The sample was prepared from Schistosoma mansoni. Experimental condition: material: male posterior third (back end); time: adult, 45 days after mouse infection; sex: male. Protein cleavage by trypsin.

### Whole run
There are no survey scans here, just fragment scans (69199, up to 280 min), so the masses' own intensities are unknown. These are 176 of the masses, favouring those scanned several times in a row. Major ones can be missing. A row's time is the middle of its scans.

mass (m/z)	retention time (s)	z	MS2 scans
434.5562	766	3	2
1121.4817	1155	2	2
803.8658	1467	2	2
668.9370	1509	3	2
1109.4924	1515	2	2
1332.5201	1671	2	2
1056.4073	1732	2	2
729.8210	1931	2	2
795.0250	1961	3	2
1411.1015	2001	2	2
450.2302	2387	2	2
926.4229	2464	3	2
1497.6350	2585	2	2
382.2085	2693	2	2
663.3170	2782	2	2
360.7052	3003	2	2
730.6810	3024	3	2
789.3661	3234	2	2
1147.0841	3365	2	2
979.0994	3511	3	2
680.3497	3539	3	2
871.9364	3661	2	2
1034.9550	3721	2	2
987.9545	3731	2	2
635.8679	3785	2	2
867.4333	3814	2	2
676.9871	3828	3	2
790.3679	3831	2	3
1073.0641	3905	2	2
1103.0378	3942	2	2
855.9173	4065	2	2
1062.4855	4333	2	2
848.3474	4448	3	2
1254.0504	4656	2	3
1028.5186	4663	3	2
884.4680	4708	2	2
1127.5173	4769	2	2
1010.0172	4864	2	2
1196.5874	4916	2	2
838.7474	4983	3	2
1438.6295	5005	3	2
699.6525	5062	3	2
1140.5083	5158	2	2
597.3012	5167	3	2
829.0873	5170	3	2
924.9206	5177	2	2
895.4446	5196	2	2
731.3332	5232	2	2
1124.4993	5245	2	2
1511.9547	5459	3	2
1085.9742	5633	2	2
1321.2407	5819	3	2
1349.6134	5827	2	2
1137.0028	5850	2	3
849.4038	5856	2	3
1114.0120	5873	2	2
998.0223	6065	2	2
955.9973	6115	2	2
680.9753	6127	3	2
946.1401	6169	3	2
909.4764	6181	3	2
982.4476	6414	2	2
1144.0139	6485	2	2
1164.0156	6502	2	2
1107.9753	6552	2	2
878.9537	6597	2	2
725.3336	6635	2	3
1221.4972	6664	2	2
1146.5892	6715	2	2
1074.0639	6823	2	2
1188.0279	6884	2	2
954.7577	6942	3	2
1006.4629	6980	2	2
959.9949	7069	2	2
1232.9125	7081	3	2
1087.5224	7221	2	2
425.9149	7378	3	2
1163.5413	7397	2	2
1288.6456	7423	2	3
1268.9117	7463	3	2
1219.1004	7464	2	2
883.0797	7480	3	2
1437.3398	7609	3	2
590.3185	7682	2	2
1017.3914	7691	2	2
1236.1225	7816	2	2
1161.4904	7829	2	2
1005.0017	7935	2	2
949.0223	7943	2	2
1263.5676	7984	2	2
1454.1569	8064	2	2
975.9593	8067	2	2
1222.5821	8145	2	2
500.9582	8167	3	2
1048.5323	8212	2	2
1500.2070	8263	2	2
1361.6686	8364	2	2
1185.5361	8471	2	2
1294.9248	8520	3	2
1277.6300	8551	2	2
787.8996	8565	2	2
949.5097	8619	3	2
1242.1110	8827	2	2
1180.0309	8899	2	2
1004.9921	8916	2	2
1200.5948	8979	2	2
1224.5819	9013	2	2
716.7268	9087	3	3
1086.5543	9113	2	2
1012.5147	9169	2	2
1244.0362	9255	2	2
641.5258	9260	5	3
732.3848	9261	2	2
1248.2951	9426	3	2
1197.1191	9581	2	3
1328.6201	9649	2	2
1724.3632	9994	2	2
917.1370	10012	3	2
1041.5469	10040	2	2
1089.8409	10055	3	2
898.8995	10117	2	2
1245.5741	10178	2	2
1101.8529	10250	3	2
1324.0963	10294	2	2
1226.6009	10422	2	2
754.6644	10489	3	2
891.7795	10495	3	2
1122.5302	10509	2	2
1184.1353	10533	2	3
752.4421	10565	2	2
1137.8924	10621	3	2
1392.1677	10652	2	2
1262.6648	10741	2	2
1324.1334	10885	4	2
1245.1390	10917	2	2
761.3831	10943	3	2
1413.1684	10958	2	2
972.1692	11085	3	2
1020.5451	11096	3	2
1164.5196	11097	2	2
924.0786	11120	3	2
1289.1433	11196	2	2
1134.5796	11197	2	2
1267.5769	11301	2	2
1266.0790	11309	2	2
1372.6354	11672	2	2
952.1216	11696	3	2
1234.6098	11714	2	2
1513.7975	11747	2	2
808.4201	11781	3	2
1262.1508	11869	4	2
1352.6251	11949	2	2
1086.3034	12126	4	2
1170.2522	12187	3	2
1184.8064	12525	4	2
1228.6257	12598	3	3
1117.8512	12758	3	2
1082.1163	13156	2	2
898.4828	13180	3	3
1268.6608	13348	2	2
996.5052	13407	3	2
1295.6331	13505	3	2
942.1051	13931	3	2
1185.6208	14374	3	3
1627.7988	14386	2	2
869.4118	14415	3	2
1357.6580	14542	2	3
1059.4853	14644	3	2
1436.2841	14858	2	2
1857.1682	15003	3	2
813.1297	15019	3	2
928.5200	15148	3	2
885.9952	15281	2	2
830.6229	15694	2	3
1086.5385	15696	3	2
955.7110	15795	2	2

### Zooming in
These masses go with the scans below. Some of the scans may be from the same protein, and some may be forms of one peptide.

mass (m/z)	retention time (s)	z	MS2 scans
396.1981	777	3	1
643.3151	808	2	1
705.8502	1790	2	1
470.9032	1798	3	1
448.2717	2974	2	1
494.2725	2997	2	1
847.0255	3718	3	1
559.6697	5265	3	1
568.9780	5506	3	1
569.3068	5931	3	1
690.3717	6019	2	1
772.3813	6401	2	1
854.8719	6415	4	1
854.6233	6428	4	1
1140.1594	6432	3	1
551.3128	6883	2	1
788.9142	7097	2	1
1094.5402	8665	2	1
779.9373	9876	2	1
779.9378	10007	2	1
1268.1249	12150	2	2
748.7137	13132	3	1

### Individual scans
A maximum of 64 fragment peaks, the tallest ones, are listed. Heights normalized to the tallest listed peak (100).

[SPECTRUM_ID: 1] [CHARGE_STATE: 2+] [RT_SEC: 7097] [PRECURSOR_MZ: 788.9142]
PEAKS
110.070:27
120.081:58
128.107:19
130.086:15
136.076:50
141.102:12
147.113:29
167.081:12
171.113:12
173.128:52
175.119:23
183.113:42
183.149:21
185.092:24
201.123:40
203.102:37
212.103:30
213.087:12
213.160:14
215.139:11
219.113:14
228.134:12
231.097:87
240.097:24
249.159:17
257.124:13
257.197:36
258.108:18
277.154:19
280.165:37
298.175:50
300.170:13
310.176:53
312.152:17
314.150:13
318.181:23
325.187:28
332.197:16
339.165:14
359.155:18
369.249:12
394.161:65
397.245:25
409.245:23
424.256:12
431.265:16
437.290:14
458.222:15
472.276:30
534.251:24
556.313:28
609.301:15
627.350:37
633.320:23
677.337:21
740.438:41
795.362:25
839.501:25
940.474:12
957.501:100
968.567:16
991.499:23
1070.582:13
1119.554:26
Fragment ions: y_1-NH3 at 130.086, immonium Y at 136.076, y_1 at 147.113, y_2-NH3 at 201.123, a_2 at 203.102, b_2-H2O at 213.087, b_2 at 231.097, int. LPN at 325.187, b_3 at 394.161, int. PNIV at 424.256, y_5 at 534.251, y_6 at 633.320, y_9-NH3 at 940.474, y_9 at 957.501, y_10 at 1070.582
Putative IDs:
#1 TEYLLPNIVNSDAK - 0.99
Source protein: Uncharacterized protein (A0A5K4FAK2)

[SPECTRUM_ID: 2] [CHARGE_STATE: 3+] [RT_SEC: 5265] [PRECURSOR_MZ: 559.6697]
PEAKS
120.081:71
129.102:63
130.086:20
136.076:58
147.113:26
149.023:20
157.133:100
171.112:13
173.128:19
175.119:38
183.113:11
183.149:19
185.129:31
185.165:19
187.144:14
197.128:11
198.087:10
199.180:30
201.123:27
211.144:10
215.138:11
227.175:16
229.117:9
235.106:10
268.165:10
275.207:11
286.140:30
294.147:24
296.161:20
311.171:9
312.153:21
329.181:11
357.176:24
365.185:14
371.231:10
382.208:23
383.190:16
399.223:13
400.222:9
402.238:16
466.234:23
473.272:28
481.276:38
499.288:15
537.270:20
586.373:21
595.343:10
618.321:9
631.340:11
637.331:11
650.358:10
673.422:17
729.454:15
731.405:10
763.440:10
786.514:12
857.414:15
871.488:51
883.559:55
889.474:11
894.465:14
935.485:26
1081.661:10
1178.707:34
Fragment ions: y_1-H2O at 129.102, y_1-NH3 at 130.086, y_1 at 147.113, b_2-H2O at 198.087, int. AVP at 268.165, y_2 at 275.207, int. SPT at 286.140, int. PPT at 296.161, b_3-H2O at 311.171, b_3-NH3 at 312.153, b_3 at 329.181, int. SIAV at 371.231, b_4-H2O at 382.208, b_4-NH3 at 383.190, int. TPLS at 399.223, b_4 at 400.222, b_5-H2O at 481.276, b_5 at 499.288, y_6 at 673.422, y_7 at 786.514, y_8 at 883.559, y_10 at 1081.661, y_11 at 1178.707
Putative IDs:
#1 QSIAVPPTPLSPTLKK - 0.99
Source protein: Uncharacterized protein (A0A5K4FAK2)
Looks chimeric with: AIGDLIATAM[+15.9949]K (2+, m/z 560.31): b_2 at 185.129, y_2 at 294.147, b_4 at 357.176, y_3 at 365.185, y_4 at 466.234, y_5 at 537.270, y_7 at 763.440, y_9 at 935.485

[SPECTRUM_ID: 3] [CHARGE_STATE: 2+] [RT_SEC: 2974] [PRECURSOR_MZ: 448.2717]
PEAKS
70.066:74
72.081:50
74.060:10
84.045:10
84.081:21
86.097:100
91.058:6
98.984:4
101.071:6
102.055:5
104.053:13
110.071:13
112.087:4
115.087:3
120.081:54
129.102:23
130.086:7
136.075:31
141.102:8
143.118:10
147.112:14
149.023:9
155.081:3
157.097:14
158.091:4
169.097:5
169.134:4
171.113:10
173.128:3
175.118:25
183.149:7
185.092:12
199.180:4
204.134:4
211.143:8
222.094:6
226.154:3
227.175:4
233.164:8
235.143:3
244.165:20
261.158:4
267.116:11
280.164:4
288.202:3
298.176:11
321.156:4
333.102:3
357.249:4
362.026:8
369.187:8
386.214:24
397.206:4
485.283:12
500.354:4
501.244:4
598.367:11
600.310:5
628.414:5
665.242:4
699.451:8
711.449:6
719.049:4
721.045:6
Fragment ions: immonium P at 70.066, immonium V at 72.081, immonium L/I at 86.097, immonium R-NH3 at 112.087, int. PG at 155.081, a_2 at 157.097, y_1-NH3 at 158.091, y_1 at 175.118, int. PL-CO at 183.149, b_2 at 185.092, int. LL-CO at 199.180, int. PL at 211.143, int. LL at 227.175, b_3-H2O at 280.164, b_3 at 298.176, y_4-NH3 at 369.187, y_4 at 386.214, y_5 at 485.283, y_6 at 598.367, y_7 at 711.449
Putative IDs:
#1 SPLLVPGGR - 0.99
Source protein: Putative flotillin-1 (A0A3Q0KCQ0)

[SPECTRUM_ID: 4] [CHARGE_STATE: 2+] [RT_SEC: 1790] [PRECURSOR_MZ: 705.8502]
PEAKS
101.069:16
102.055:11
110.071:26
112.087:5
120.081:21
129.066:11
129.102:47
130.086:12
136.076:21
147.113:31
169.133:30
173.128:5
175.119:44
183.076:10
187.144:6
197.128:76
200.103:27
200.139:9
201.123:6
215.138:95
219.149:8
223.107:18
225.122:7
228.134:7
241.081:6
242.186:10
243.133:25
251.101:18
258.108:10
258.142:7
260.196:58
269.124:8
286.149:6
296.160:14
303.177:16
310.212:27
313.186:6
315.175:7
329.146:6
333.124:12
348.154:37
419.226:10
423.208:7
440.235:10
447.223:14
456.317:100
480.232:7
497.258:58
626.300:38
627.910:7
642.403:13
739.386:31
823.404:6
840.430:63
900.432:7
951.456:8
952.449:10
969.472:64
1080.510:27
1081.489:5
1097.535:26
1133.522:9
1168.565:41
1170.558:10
Fragment ions: immonium Q at 101.069, a_1 at 102.055, immonium H at 110.071, immonium R-NH3 at 112.087, y_1 at 175.119, int. AQ at 200.103, a_2 at 215.138, b_2-H2O at 225.122, b_2 at 243.133, int. QE at 258.108, y_2-NH3 at 286.149, b_3-H2O at 296.160, y_2 at 303.177, int. IAQ at 313.186, int. AQE at 329.146, y_3-NH3 at 423.208, y_3 at 440.235, y_4-NH3 at 480.232, y_4 at 497.258, y_5 at 626.300, y_6 at 739.386, y_7-NH3 at 823.404, y_7 at 840.430, y_8-H2O at 951.456, y_8-NH3 at 952.449, y_8 at 969.472, y_9-NH3 at 1080.510, y_9 at 1097.535, y_10 at 1168.565
Putative IDs:
#1 EIAQETLEGHQR - 0.99
Source protein: Putative flotillin-1 (A0A3Q0KCQ0)

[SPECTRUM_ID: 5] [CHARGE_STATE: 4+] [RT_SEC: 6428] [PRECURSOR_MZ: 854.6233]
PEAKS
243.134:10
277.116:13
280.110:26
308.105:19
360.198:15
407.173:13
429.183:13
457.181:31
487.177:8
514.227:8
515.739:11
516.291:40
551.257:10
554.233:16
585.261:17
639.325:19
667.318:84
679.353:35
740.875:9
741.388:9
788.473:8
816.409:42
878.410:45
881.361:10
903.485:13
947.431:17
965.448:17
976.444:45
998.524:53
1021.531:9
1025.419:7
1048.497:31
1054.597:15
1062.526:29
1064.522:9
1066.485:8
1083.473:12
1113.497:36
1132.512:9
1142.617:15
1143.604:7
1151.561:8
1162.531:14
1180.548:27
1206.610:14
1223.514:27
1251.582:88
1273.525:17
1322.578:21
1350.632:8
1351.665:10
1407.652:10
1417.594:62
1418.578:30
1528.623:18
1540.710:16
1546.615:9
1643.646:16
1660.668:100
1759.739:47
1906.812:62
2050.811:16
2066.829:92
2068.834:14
Fragment ions: int. C[+57.0215]F-CO at 280.110, int. C[+57.0215]F at 308.105, y_3 at 360.198, int. VC[+57.0215]F at 407.173, int. PNSTN at 514.227, y_5 at 516.291, y_14^3 at 554.233, int. PNSTNA at 585.261, y_6 at 679.353, y_7 at 816.409, b_16^2 at 878.410, b_9-NH3 at 947.431, y_8 at 976.444, y_17-NH3^2 at 1025.419, b_10-NH3 at 1048.497, y_18^2 at 1083.473, y_9 at 1113.497, b_11-NH3 at 1162.531, y_10 at 1273.525, y_12 at 1417.594, b_27^2 at 1528.623, y_13 at 1546.615, y_14-NH3 at 1643.646, y_14 at 1660.668, y_15 at 1759.739, y_16 at 1906.812, y_17 at 2066.829
Putative IDs:
#1 NGFHPIPNSTNAVC[+57.0215]FVNEGSC[+57.0215]HC[+57.0215]HYGVGQR - 0.90
Source protein: Uncharacterized protein (A0A5K4FAK2)

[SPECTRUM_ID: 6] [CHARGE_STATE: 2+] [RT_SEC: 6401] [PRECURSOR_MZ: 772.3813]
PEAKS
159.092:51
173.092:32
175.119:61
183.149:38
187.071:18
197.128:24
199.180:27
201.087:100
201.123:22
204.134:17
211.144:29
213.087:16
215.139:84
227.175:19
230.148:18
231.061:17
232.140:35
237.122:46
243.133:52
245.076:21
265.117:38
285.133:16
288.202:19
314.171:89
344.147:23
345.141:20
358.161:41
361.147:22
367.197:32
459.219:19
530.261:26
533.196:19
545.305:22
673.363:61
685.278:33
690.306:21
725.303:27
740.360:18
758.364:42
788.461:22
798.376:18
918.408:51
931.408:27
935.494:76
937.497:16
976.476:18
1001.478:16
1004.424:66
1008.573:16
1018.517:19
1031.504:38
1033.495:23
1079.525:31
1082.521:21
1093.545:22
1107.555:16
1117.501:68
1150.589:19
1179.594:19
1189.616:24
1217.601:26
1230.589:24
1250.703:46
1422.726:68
Fragment ions: a_2 at 173.092, b_2 at 201.087, y_2 at 204.134, b_3 at 314.171, y_3 at 367.197, y_4 at 530.261, y_8 at 1004.424, y_9 at 1117.501, y_10 at 1230.589
Putative IDs:
#1 AELIITEDEYYGK - 0.99
Source protein: Uncharacterized protein (A0A5K4FAK2)

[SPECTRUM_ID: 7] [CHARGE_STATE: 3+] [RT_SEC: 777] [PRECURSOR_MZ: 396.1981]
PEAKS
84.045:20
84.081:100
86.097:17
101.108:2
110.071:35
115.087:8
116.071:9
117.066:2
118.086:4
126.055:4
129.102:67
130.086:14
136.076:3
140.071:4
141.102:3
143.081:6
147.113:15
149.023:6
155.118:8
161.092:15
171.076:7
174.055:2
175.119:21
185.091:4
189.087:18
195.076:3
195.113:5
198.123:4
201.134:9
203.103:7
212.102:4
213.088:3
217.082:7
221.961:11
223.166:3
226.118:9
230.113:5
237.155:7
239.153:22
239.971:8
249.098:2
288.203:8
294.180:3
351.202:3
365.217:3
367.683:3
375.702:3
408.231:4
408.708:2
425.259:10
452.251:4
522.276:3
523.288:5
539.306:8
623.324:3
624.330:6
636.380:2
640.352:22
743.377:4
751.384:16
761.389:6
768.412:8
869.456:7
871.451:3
Fragment ions: immonium E-H2O at 84.045, immonium L/I at 86.097, immonium H at 110.071, a_2 at 161.092, b_2-H2O at 171.076, y_1 at 175.119, b_2 at 189.087, y_2 at 288.203, y_6-H2O^2 at 375.702, y_3-NH3 at 408.231, y_3 at 425.259, y_4-NH3 at 522.276, y_4 at 539.306, y_5-NH3 at 623.324, y_5 at 640.352, y_6-NH3 at 751.384, y_6 at 768.412, y_7 at 869.456
Putative IDs:
#1 TSETQTNHLR - 0.99
Source protein: Uncharacterized protein (A0A5K4FAK2)
Looks chimeric with: KAPQHTATGFK (3+, m/z 395.88): y_1 at 147.113, y_2 at 294.180, y_3 at 351.202, y_4 at 452.251, y_5 at 523.288, y_6 at 624.330, y_7 at 761.389

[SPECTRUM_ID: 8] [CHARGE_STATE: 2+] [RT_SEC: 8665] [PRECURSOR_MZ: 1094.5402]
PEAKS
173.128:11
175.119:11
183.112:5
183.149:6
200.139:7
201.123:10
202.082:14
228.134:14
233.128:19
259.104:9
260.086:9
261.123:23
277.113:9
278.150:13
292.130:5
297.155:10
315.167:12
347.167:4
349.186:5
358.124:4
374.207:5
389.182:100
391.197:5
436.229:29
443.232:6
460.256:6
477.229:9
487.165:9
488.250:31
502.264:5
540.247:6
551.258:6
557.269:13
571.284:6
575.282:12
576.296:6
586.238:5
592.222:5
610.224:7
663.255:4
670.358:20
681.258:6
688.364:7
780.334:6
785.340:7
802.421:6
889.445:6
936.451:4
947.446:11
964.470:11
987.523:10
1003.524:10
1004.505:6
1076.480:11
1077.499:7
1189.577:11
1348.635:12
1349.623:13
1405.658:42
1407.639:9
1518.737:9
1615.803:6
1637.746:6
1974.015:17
Fragment ions: y_1 at 175.119, b_3 at 202.082, b_4-H2O at 297.155, b_4 at 315.167, y_4 at 436.229, y_5 at 551.258, b_7 at 670.358, y_9 at 936.451, y_13 at 1348.635, y_14 at 1405.658, y_15 at 1518.737
Putative IDs:
#1 GGSINLQIGPPSMSVQAN[+0.9840]GGFR - 0.80
#2 GGSINQLIGPPSMSVQAN[+0.9840]GGFR - 0.10
Two adjacent residues could be the other way round.
Source protein: Uncharacterized protein (A0A5K4FAK2), if the peptide is right

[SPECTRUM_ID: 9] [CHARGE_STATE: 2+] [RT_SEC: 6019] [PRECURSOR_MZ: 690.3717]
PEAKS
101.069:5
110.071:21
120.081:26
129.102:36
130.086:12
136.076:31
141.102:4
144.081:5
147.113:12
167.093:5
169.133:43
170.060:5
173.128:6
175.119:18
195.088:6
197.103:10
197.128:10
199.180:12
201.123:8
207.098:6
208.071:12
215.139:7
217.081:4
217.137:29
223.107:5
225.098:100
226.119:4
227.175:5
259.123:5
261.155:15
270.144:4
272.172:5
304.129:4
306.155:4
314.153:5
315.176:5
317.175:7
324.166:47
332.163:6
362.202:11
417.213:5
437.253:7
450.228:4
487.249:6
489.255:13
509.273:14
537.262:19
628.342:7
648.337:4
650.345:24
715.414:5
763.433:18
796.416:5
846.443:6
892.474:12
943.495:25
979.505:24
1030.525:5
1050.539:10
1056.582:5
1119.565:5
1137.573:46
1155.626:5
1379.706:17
Fragment ions: immonium H at 110.071, immonium F at 120.081, y_1-H2O at 129.102, y_1-NH3 at 130.086, y_1 at 147.113, a_2 at 197.103, b_2 at 225.098, y_2 at 261.155, b_3-H2O at 306.155, b_3 at 324.166, y_3 at 362.202, b_4 at 437.253, y_4 at 509.273, y_7 at 796.416, y_8 at 943.495, y_9 at 1056.582, b_10 at 1119.565, y_10 at 1155.626
Putative IDs:
#1 SHVLFSSIFTNK - 0.99
Source protein: Uncharacterized protein (A0A5K4FAK2)
Looks chimeric with: LMSASEILSSTSR (2+, m/z 691.35): y_1 at 175.119, b_3 at 332.163, y_4 at 450.228, y_5 at 537.262, y_6 at 650.345, y_7 at 763.433, y_8 at 892.474, y_9 at 979.505, y_10 at 1050.539, y_11 at 1137.573

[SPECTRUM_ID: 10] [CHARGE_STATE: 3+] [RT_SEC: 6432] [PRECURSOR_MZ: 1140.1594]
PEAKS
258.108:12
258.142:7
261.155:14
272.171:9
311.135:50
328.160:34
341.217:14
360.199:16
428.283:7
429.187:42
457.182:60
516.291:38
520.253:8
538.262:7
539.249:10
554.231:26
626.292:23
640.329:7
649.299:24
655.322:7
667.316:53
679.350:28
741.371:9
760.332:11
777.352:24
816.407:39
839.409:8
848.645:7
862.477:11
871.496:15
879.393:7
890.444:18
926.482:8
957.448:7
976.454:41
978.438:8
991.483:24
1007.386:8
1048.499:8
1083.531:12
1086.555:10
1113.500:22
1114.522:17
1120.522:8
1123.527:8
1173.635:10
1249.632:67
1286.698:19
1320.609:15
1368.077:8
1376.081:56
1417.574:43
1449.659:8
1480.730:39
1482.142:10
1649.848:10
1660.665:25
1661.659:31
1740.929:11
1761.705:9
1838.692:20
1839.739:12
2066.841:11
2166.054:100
Fragment ions: y_3 at 360.199, a_4 at 429.187, b_4 at 457.182, y_5 at 516.291, b_5 at 554.231, b_12^2 at 626.292, b_6-H2O at 649.299, b_6 at 667.316, y_6 at 679.350, y_7 at 816.407, y_8 at 976.454, b_10-H2O at 1048.499, y_9 at 1113.500, y_12 at 1417.574, y_14 at 1660.665, y_14+i at 1661.659, y_17 at 2066.841
Putative IDs:
#1 N[+0.9840]GFHPIPNSTNAVC[+57.0215]FVNEGSC[+57.0215]HC[+57.0215]HYGVGQR via the M+2 peak - 0.90
Source protein: Uncharacterized protein (A0A5K4FAK2)

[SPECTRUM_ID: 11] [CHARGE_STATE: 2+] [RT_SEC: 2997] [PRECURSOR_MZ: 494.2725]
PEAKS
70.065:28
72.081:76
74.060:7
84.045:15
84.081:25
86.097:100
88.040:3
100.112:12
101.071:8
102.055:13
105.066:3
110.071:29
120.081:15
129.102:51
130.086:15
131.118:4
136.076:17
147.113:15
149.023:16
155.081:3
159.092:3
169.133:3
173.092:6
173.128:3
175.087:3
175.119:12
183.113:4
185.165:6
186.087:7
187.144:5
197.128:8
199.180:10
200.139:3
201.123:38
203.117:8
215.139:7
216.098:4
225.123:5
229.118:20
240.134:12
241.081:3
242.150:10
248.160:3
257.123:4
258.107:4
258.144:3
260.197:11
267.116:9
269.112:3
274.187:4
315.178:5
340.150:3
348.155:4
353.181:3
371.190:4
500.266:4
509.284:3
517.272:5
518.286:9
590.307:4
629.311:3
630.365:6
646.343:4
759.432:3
Fragment ions: immonium V at 72.081, immonium E-H2O at 84.045, immonium K-NH3 at 84.081, immonium L/I at 86.097, immonium Q at 101.071, immonium E at 102.055, a_2 at 201.123, b_2 at 229.118, y_2 at 260.197, y_4-H2O at 500.266, y_4 at 518.286, y_5-NH3 at 629.311, y_5 at 646.343, y_6 at 759.432
Putative IDs:
#1 VELQEEKI - 0.98
Source protein: Uncharacterized protein (A0A5K4FAK2)

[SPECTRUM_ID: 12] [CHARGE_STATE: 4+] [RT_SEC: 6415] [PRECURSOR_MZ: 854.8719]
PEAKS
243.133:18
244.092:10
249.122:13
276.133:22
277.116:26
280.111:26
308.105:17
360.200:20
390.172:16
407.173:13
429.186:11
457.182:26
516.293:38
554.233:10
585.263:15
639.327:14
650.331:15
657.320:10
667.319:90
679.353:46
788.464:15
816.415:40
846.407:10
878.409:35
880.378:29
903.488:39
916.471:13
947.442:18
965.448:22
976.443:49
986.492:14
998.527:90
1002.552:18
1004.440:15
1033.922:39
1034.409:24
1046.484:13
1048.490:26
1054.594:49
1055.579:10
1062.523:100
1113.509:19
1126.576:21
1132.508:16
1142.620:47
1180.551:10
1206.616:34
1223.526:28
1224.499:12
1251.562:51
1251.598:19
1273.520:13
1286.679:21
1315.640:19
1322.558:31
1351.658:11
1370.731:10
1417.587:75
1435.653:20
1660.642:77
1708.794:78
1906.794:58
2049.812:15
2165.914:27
Against scan 5, this peptide measures about 0.99 Da heavier. The peaks in common include scan 5's y_6, y_7, y_8, y_9, y_10, y_12, y_14 and y_16.
Fragment ions: int. NE at 244.092, int. C[+57.0215]F-CO at 280.111, int. C[+57.0215]F at 308.105, y_3 at 360.200, int. VC[+57.0215]F at 407.173, a_4 at 429.186, b_4 at 457.182, y_5 at 516.293, b_5 at 554.233, int. PNSTNA at 585.263, a_6 at 639.327, b_6 at 667.319, y_6 at 679.353, y_7 at 816.415, b_8 at 878.409, y_15^2 at 880.378, b_9-H2O at 947.442, b_9 at 965.448, y_8 at 976.443, y_17^2 at 1033.922, b_10-H2O at 1048.490, y_9 at 1113.509, b_11 at 1180.551, b_12 at 1251.562, y_10 at 1273.520, y_12 at 1417.587, y_14 at 1660.642, y_16 at 1906.794, y_17-NH3 at 2049.812, y_18 at 2165.914
Putative IDs:
#1 N[+0.9840]GFHPIPNSTNAVC[+57.0215]FVNEGSC[+57.0215]HC[+57.0215]HYGVGQR - 0.95
Source protein: Uncharacterized protein (A0A5K4FAK2)

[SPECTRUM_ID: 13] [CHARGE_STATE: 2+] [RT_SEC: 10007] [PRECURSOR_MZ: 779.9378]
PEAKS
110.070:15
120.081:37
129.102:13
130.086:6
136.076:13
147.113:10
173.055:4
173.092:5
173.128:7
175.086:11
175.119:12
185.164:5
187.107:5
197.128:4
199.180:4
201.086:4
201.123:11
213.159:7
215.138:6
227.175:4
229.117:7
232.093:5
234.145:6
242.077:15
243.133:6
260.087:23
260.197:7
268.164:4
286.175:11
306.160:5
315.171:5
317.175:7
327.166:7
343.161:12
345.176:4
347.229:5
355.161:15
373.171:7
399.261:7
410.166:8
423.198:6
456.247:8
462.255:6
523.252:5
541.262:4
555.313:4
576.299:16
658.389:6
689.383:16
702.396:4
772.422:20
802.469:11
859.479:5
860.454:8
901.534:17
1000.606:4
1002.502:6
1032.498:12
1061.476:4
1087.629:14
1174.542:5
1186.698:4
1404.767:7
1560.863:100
Fragment ions: y_1-H2O at 129.102, y_1-NH3 at 130.086, y_1 at 147.113, b_2 at 173.055, a_3 at 232.093, y_2 at 234.145, b_3-H2O at 242.077, b_3 at 260.087, int. VSV-H2O at 268.164, int. VSV at 286.175, int. IND at 343.161, a_4 at 345.176, y_3 at 347.229, b_4-H2O at 355.161, b_4 at 373.171, int. IVSV at 399.261, int. IIND at 456.247, y_4 at 462.255, b_6-H2O at 541.262, y_5 at 576.299, y_6 at 689.383, y_7 at 802.469, y_8 at 901.534, y_9 at 1000.606, y_10 at 1087.629, y_11 at 1186.698
Putative IDs:
#1 DGSIVSVVIINDLSK - 0.99
Source protein: Uncharacterized protein (A0A5K4FAK2)

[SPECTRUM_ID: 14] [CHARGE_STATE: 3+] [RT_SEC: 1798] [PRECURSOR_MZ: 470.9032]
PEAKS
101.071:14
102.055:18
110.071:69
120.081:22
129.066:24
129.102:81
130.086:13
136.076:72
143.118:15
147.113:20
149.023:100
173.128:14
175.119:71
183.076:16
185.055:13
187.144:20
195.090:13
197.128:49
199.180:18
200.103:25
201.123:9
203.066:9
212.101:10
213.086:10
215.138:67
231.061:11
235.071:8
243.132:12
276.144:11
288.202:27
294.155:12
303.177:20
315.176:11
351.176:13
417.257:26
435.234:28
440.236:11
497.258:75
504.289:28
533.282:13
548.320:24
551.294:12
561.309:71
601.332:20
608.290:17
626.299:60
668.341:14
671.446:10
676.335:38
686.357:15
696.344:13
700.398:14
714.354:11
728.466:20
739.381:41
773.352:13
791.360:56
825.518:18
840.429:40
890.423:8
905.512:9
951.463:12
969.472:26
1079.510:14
The same neutral mass as scan 4, in a different charge state and at about the same time. The peaks in common include scan 4's y_1, y_2, y_3, y_4, y_5, y_6, y_7 and y_8.
Fragment ions: immonium Q at 101.071, a_1 at 102.055, immonium H at 110.071, y_1 at 175.119, a_2 at 215.138, b_2 at 243.132, y_2 at 303.177, y_3 at 440.236, y_4 at 497.258, y_5-H2O at 608.290, y_5 at 626.299, y_6 at 739.381, y_7 at 840.429, y_8-H2O at 951.463, y_8 at 969.472
Putative IDs:
#1 EIAQETLEGHQR - 0.99
Source protein: Putative flotillin-1 (A0A3Q0KCQ0)

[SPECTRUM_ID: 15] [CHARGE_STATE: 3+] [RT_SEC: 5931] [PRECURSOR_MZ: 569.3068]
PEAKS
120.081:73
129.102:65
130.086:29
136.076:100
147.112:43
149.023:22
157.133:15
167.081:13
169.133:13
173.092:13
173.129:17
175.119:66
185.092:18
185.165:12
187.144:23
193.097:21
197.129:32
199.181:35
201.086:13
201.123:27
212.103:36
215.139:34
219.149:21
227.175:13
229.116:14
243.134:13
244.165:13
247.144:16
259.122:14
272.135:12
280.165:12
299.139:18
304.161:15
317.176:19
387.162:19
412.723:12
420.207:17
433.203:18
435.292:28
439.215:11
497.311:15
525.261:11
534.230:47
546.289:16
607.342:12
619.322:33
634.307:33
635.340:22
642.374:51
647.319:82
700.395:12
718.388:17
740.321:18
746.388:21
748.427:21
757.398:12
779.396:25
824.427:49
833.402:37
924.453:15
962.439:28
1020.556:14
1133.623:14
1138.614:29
Fragment ions: y_1-H2O at 129.102, y_1-NH3 at 130.086, immonium Y at 136.076, y_1 at 147.112, y_2-NH3 at 201.123, y_4 at 420.207, a_5 at 607.342, y_6 at 634.307, b_5 at 635.340, b_6 at 748.427
Putative IDs:
#1 KTEYLLPNIVN[+0.9840]SDAK - 0.60
Source protein: Uncharacterized protein (A0A5K4FAK2), if the peptide is right

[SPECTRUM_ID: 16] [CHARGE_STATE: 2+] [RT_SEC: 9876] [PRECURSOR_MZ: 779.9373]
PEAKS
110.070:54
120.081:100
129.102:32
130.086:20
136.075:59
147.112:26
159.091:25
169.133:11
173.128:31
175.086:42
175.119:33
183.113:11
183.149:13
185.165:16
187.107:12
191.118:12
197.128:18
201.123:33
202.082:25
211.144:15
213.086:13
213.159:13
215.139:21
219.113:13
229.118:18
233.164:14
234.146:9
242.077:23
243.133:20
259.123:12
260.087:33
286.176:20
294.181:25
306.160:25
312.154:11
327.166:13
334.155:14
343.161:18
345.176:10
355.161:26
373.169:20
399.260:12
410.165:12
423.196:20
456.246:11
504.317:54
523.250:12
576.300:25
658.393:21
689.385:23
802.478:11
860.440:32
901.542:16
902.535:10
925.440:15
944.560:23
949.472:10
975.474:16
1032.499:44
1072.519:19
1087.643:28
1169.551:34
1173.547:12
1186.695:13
The same precursor as scan 13, but 2 min earlier. Shared peaks include scan 13's y_1, y_2, y_5, y_6, y_7, y_8, y_10 and y_11.
Fragment ions: y_1-H2O at 129.102, y_1-NH3 at 130.086, y_1 at 147.112, y_2 at 234.146, b_3-H2O at 242.077, b_3 at 260.087, a_4 at 345.176, b_4-H2O at 355.161, b_4 at 373.169, y_5 at 576.300, y_6 at 689.385, y_7 at 802.478, y_8 at 901.542, y_10 at 1087.643, y_11 at 1186.695
Putative IDs:
#1 DGSIVSVVIINDLSK - 0.99
Source protein: Uncharacterized protein (A0A5K4FAK2)

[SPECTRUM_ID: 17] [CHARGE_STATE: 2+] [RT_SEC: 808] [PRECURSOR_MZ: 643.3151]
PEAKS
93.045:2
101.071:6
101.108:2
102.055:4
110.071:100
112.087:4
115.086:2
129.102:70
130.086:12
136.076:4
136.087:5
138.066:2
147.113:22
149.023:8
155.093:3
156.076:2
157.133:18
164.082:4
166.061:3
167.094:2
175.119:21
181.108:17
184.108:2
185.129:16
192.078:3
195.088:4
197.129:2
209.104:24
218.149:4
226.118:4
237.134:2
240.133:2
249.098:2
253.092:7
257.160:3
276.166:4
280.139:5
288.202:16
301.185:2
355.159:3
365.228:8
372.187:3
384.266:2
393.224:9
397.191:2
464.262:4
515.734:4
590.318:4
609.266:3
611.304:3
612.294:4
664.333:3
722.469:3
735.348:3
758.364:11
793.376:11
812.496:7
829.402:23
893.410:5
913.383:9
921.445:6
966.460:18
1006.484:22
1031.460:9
Fragment ions: immonium Q at 101.071, immonium K at 101.108, immonium E at 102.055, immonium H at 110.071, y_1-H2O at 129.102, y_1-NH3 at 130.086, y_1 at 147.113, a_2 at 157.133, b_2 at 185.129, y_2 at 218.149, int. AHA at 280.139, y_3-CH4SO at 301.185, a_4 at 365.228, b_4 at 393.224, b_8^2 at 397.191, b_5 at 464.262, y_9^2 at 515.734, b_7 at 664.333, y_7-CH4SO at 758.364, b_8 at 793.376, y_8-CH4SO at 829.402, y_8 at 893.410, b_9 at 921.445, y_9-CH4SO at 966.460
Putative IDs:
#1 AIAHAEAEQM[+15.9949]AK - 0.99
Source protein: Putative flotillin-1 (A0A3Q0KCQ0)

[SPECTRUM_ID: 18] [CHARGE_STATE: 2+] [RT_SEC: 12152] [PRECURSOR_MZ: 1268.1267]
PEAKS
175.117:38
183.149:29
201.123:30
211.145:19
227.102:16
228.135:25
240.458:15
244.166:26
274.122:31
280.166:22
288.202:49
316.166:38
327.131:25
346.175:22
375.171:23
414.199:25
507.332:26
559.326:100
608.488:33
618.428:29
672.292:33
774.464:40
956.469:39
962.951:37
Fragment ions: -
Putative IDs: no reliable match

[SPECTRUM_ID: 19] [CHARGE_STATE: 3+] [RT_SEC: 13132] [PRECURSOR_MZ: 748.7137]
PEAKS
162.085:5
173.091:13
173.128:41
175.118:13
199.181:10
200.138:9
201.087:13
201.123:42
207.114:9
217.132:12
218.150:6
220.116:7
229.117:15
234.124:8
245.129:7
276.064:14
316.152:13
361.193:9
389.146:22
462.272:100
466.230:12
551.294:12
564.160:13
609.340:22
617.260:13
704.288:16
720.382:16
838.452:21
Fragment ions: a_2 at 173.128, y_2-H2O at 200.138, b_2 at 201.123, int. FP-CO at 217.132, y_2 at 218.150, int. DI at 229.117, int. FP at 245.129, int. C[+57.0215]D at 276.064, b_3 at 316.152, y_4 at 462.272, y_5 at 609.340, b_6 at 704.288, y_6-NH3 at 720.382, y_7 at 838.452
Putative IDs:
#1 TVDIC[+57.0215]DLVLDYVTQFPFAK - 0.90
Source protein: Uncharacterized protein (A0A5K4FAK2)

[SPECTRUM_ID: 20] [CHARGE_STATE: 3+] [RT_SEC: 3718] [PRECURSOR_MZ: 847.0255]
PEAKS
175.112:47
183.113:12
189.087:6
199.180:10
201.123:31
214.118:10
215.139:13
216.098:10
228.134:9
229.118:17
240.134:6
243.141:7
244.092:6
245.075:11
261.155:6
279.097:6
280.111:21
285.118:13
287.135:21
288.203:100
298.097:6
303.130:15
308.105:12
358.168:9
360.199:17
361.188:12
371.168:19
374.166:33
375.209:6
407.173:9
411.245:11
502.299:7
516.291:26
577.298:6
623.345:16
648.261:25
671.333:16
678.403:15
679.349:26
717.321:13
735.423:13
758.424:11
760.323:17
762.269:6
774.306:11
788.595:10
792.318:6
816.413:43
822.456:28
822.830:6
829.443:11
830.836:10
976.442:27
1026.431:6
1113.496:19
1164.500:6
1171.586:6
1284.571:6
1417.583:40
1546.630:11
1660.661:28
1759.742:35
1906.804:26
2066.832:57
Compared with scan 5, this peptide measures about 876.41 Da lighter. Recurring here: scan 5's y_8, y_9, y_12, y_13, y_14, y_15, y_16 and y_17.
Fragment ions: b_2 at 189.087, int. GVG at 214.118, b_3-H2O at 285.118, int. TNA at 287.135, b_3 at 303.130, y_3 at 360.199, int. FVN at 361.188, b_4 at 374.166, int. VC[+57.0215]F at 407.173, y_5 at 516.291, y_6 at 679.349, y_7 at 816.413, y_14^2 at 830.836, y_8 at 976.442, y_9 at 1113.496, y_12 at 1417.583, y_13 at 1546.630, y_14 at 1660.661, y_15 at 1759.742, y_16 at 1906.804, y_17 at 2066.832
Putative IDs:
#1 STNAVC[+57.0215]FVNEGSC[+57.0215]HC[+57.0215]HYGVGQR - 0.99
Source protein: Uncharacterized protein (A0A5K4FAK2)

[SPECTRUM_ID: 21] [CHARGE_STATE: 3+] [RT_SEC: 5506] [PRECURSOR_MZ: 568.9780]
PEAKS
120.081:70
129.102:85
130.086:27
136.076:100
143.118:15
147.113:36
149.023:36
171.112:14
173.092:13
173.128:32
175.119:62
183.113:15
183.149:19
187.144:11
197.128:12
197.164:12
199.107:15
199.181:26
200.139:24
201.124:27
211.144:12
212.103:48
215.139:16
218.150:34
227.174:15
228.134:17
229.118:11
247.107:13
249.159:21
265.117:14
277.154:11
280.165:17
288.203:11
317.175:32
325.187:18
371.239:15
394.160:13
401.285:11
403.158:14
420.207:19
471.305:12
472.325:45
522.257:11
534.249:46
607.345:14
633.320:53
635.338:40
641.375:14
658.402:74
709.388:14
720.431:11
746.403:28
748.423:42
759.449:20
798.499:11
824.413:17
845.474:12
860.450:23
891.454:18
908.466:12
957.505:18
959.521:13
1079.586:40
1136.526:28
Compared with scan 1, this peptide measures about 128.10 Da heavier. Shared peaks include scan 1's y_1, y_5, y_6 and y_9. Moved by the same mass: that scan's b_3 to 522.257 (b_4 here).
Fragment ions: y_1-H2O at 129.102, y_1-NH3 at 130.086, immonium Y at 136.076, y_1 at 147.113, y_2-H2O at 200.139, y_2-NH3 at 201.124, y_2 at 218.150, int. LPN at 325.187, int. TEY at 394.160, y_4 at 420.207, b_4 at 522.257, y_5 at 534.249, a_5 at 607.345, y_6 at 633.320, b_5 at 635.338, a_6 at 720.431, y_7 at 746.403, b_6 at 748.423, b_7 at 845.474, y_8 at 860.450, y_9 at 957.505, b_8 at 959.521
Putative IDs:
#1 KTEYLLPNIVNSDAK - 0.99
Source protein: Uncharacterized protein (A0A5K4FAK2)

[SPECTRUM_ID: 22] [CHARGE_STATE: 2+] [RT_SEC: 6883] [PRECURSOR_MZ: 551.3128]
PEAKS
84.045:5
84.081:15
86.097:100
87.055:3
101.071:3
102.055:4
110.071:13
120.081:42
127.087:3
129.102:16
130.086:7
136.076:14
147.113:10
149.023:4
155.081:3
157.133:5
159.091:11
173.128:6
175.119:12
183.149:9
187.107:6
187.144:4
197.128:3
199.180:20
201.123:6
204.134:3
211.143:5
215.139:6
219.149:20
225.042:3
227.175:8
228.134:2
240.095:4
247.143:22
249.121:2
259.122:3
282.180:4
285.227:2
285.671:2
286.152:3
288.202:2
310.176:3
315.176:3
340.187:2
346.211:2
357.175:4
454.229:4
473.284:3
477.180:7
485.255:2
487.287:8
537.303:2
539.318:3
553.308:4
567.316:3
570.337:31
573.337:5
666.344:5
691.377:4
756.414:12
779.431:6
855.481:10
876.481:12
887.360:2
Fragment ions: immonium Q-NH3 at 84.045, immonium L/I at 86.097, immonium Q at 101.071, immonium F at 120.081, int. PG-CO at 127.087, int. PG at 155.081, immonium W at 159.091, y_1 at 175.119, a_2 at 219.149, b_2 at 247.143, y_5^2 at 285.671, y_2-NH3 at 286.152, b_3 at 346.211, y_4 at 473.284, y_5-NH3 at 553.308, y_5 at 570.337, y_6 at 756.414, y_7 at 855.481
Putative IDs:
#1 VFVWPGIQR - 0.99
Source protein: Putative flotillin-1 (A0A3Q0KCQ0)

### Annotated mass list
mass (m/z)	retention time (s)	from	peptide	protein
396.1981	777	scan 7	TSETQTNHLR	Uncharacterized protein (A0A5K4FAK2)
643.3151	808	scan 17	AIAHAEAEQM[+15.9949]AK	Putative flotillin-1 (A0A3Q0KCQ0)
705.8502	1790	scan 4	EIAQETLEGHQR	Putative flotillin-1 (A0A3Q0KCQ0)
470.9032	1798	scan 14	EIAQETLEGHQR	Putative flotillin-1 (A0A3Q0KCQ0)
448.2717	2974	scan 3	SPLLVPGGR	Putative flotillin-1 (A0A3Q0KCQ0)
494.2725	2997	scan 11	VELQEEKI	Uncharacterized protein (A0A5K4FAK2)
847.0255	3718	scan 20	STNAVC[+57.0215]FVNEGSC[+57.0215]HC[+57.0215]HYGVGQR	Uncharacterized protein (A0A5K4FAK2)
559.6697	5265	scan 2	QSIAVPPTPLSPTLKK	Uncharacterized protein (A0A5K4FAK2)
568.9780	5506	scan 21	KTEYLLPNIVNSDAK	Uncharacterized protein (A0A5K4FAK2)
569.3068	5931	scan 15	KTEYLLPNIVN[+0.9840]SDAK (uncertain)	Uncharacterized protein (A0A5K4FAK2), if the peptide is right
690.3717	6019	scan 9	SHVLFSSIFTNK	Uncharacterized protein (A0A5K4FAK2)
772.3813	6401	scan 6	AELIITEDEYYGK	Uncharacterized protein (A0A5K4FAK2)
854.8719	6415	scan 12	N[+0.9840]GFHPIPNSTNAVC[+57.0215]FVNEGSC[+57.0215]HC[+57.0215]HYGVGQR	Uncharacterized protein (A0A5K4FAK2)
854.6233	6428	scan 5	NGFHPIPNSTNAVC[+57.0215]FVNEGSC[+57.0215]HC[+57.0215]HYGVGQR	Uncharacterized protein (A0A5K4FAK2)
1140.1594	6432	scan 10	N[+0.9840]GFHPIPNSTNAVC[+57.0215]FVNEGSC[+57.0215]HC[+57.0215]HYGVGQR via the M+2 peak	Uncharacterized protein (A0A5K4FAK2)
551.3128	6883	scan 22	VFVWPGIQR	Putative flotillin-1 (A0A3Q0KCQ0)
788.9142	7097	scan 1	TEYLLPNIVNSDAK	Uncharacterized protein (A0A5K4FAK2)
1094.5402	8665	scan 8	GGSINLQIGPPSMSVQAN[+0.9840]GGFR (uncertain)	Uncharacterized protein (A0A5K4FAK2), if the peptide is right
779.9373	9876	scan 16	DGSIVSVVIINDLSK	Uncharacterized protein (A0A5K4FAK2)
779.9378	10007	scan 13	DGSIVSVVIINDLSK	Uncharacterized protein (A0A5K4FAK2)
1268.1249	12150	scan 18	no label	-
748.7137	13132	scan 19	TVDIC[+57.0215]DLVLDYVTQFPFAK	Uncharacterized protein (A0A5K4FAK2)

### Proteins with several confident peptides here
- Scans 1, 2, 5, 6, 7, 9, 10, 11, 12, 13, 16, 19, 20 and 21: 11 peptides of Uncharacterized protein (A0A5K4FAK2). These scans cover residues 40-58, 85-115, 119-140, 216-228, 248-262 and 268-305 of its 305 residues. Scans 8 and 15 may belong here too.
- Scans 3, 4, 14, 17 and 22: 4 peptides of Putative flotillin-1 (A0A3Q0KCQ0). These scans cover residues 23-40, 101-112 and 332-343 of its 426 residues.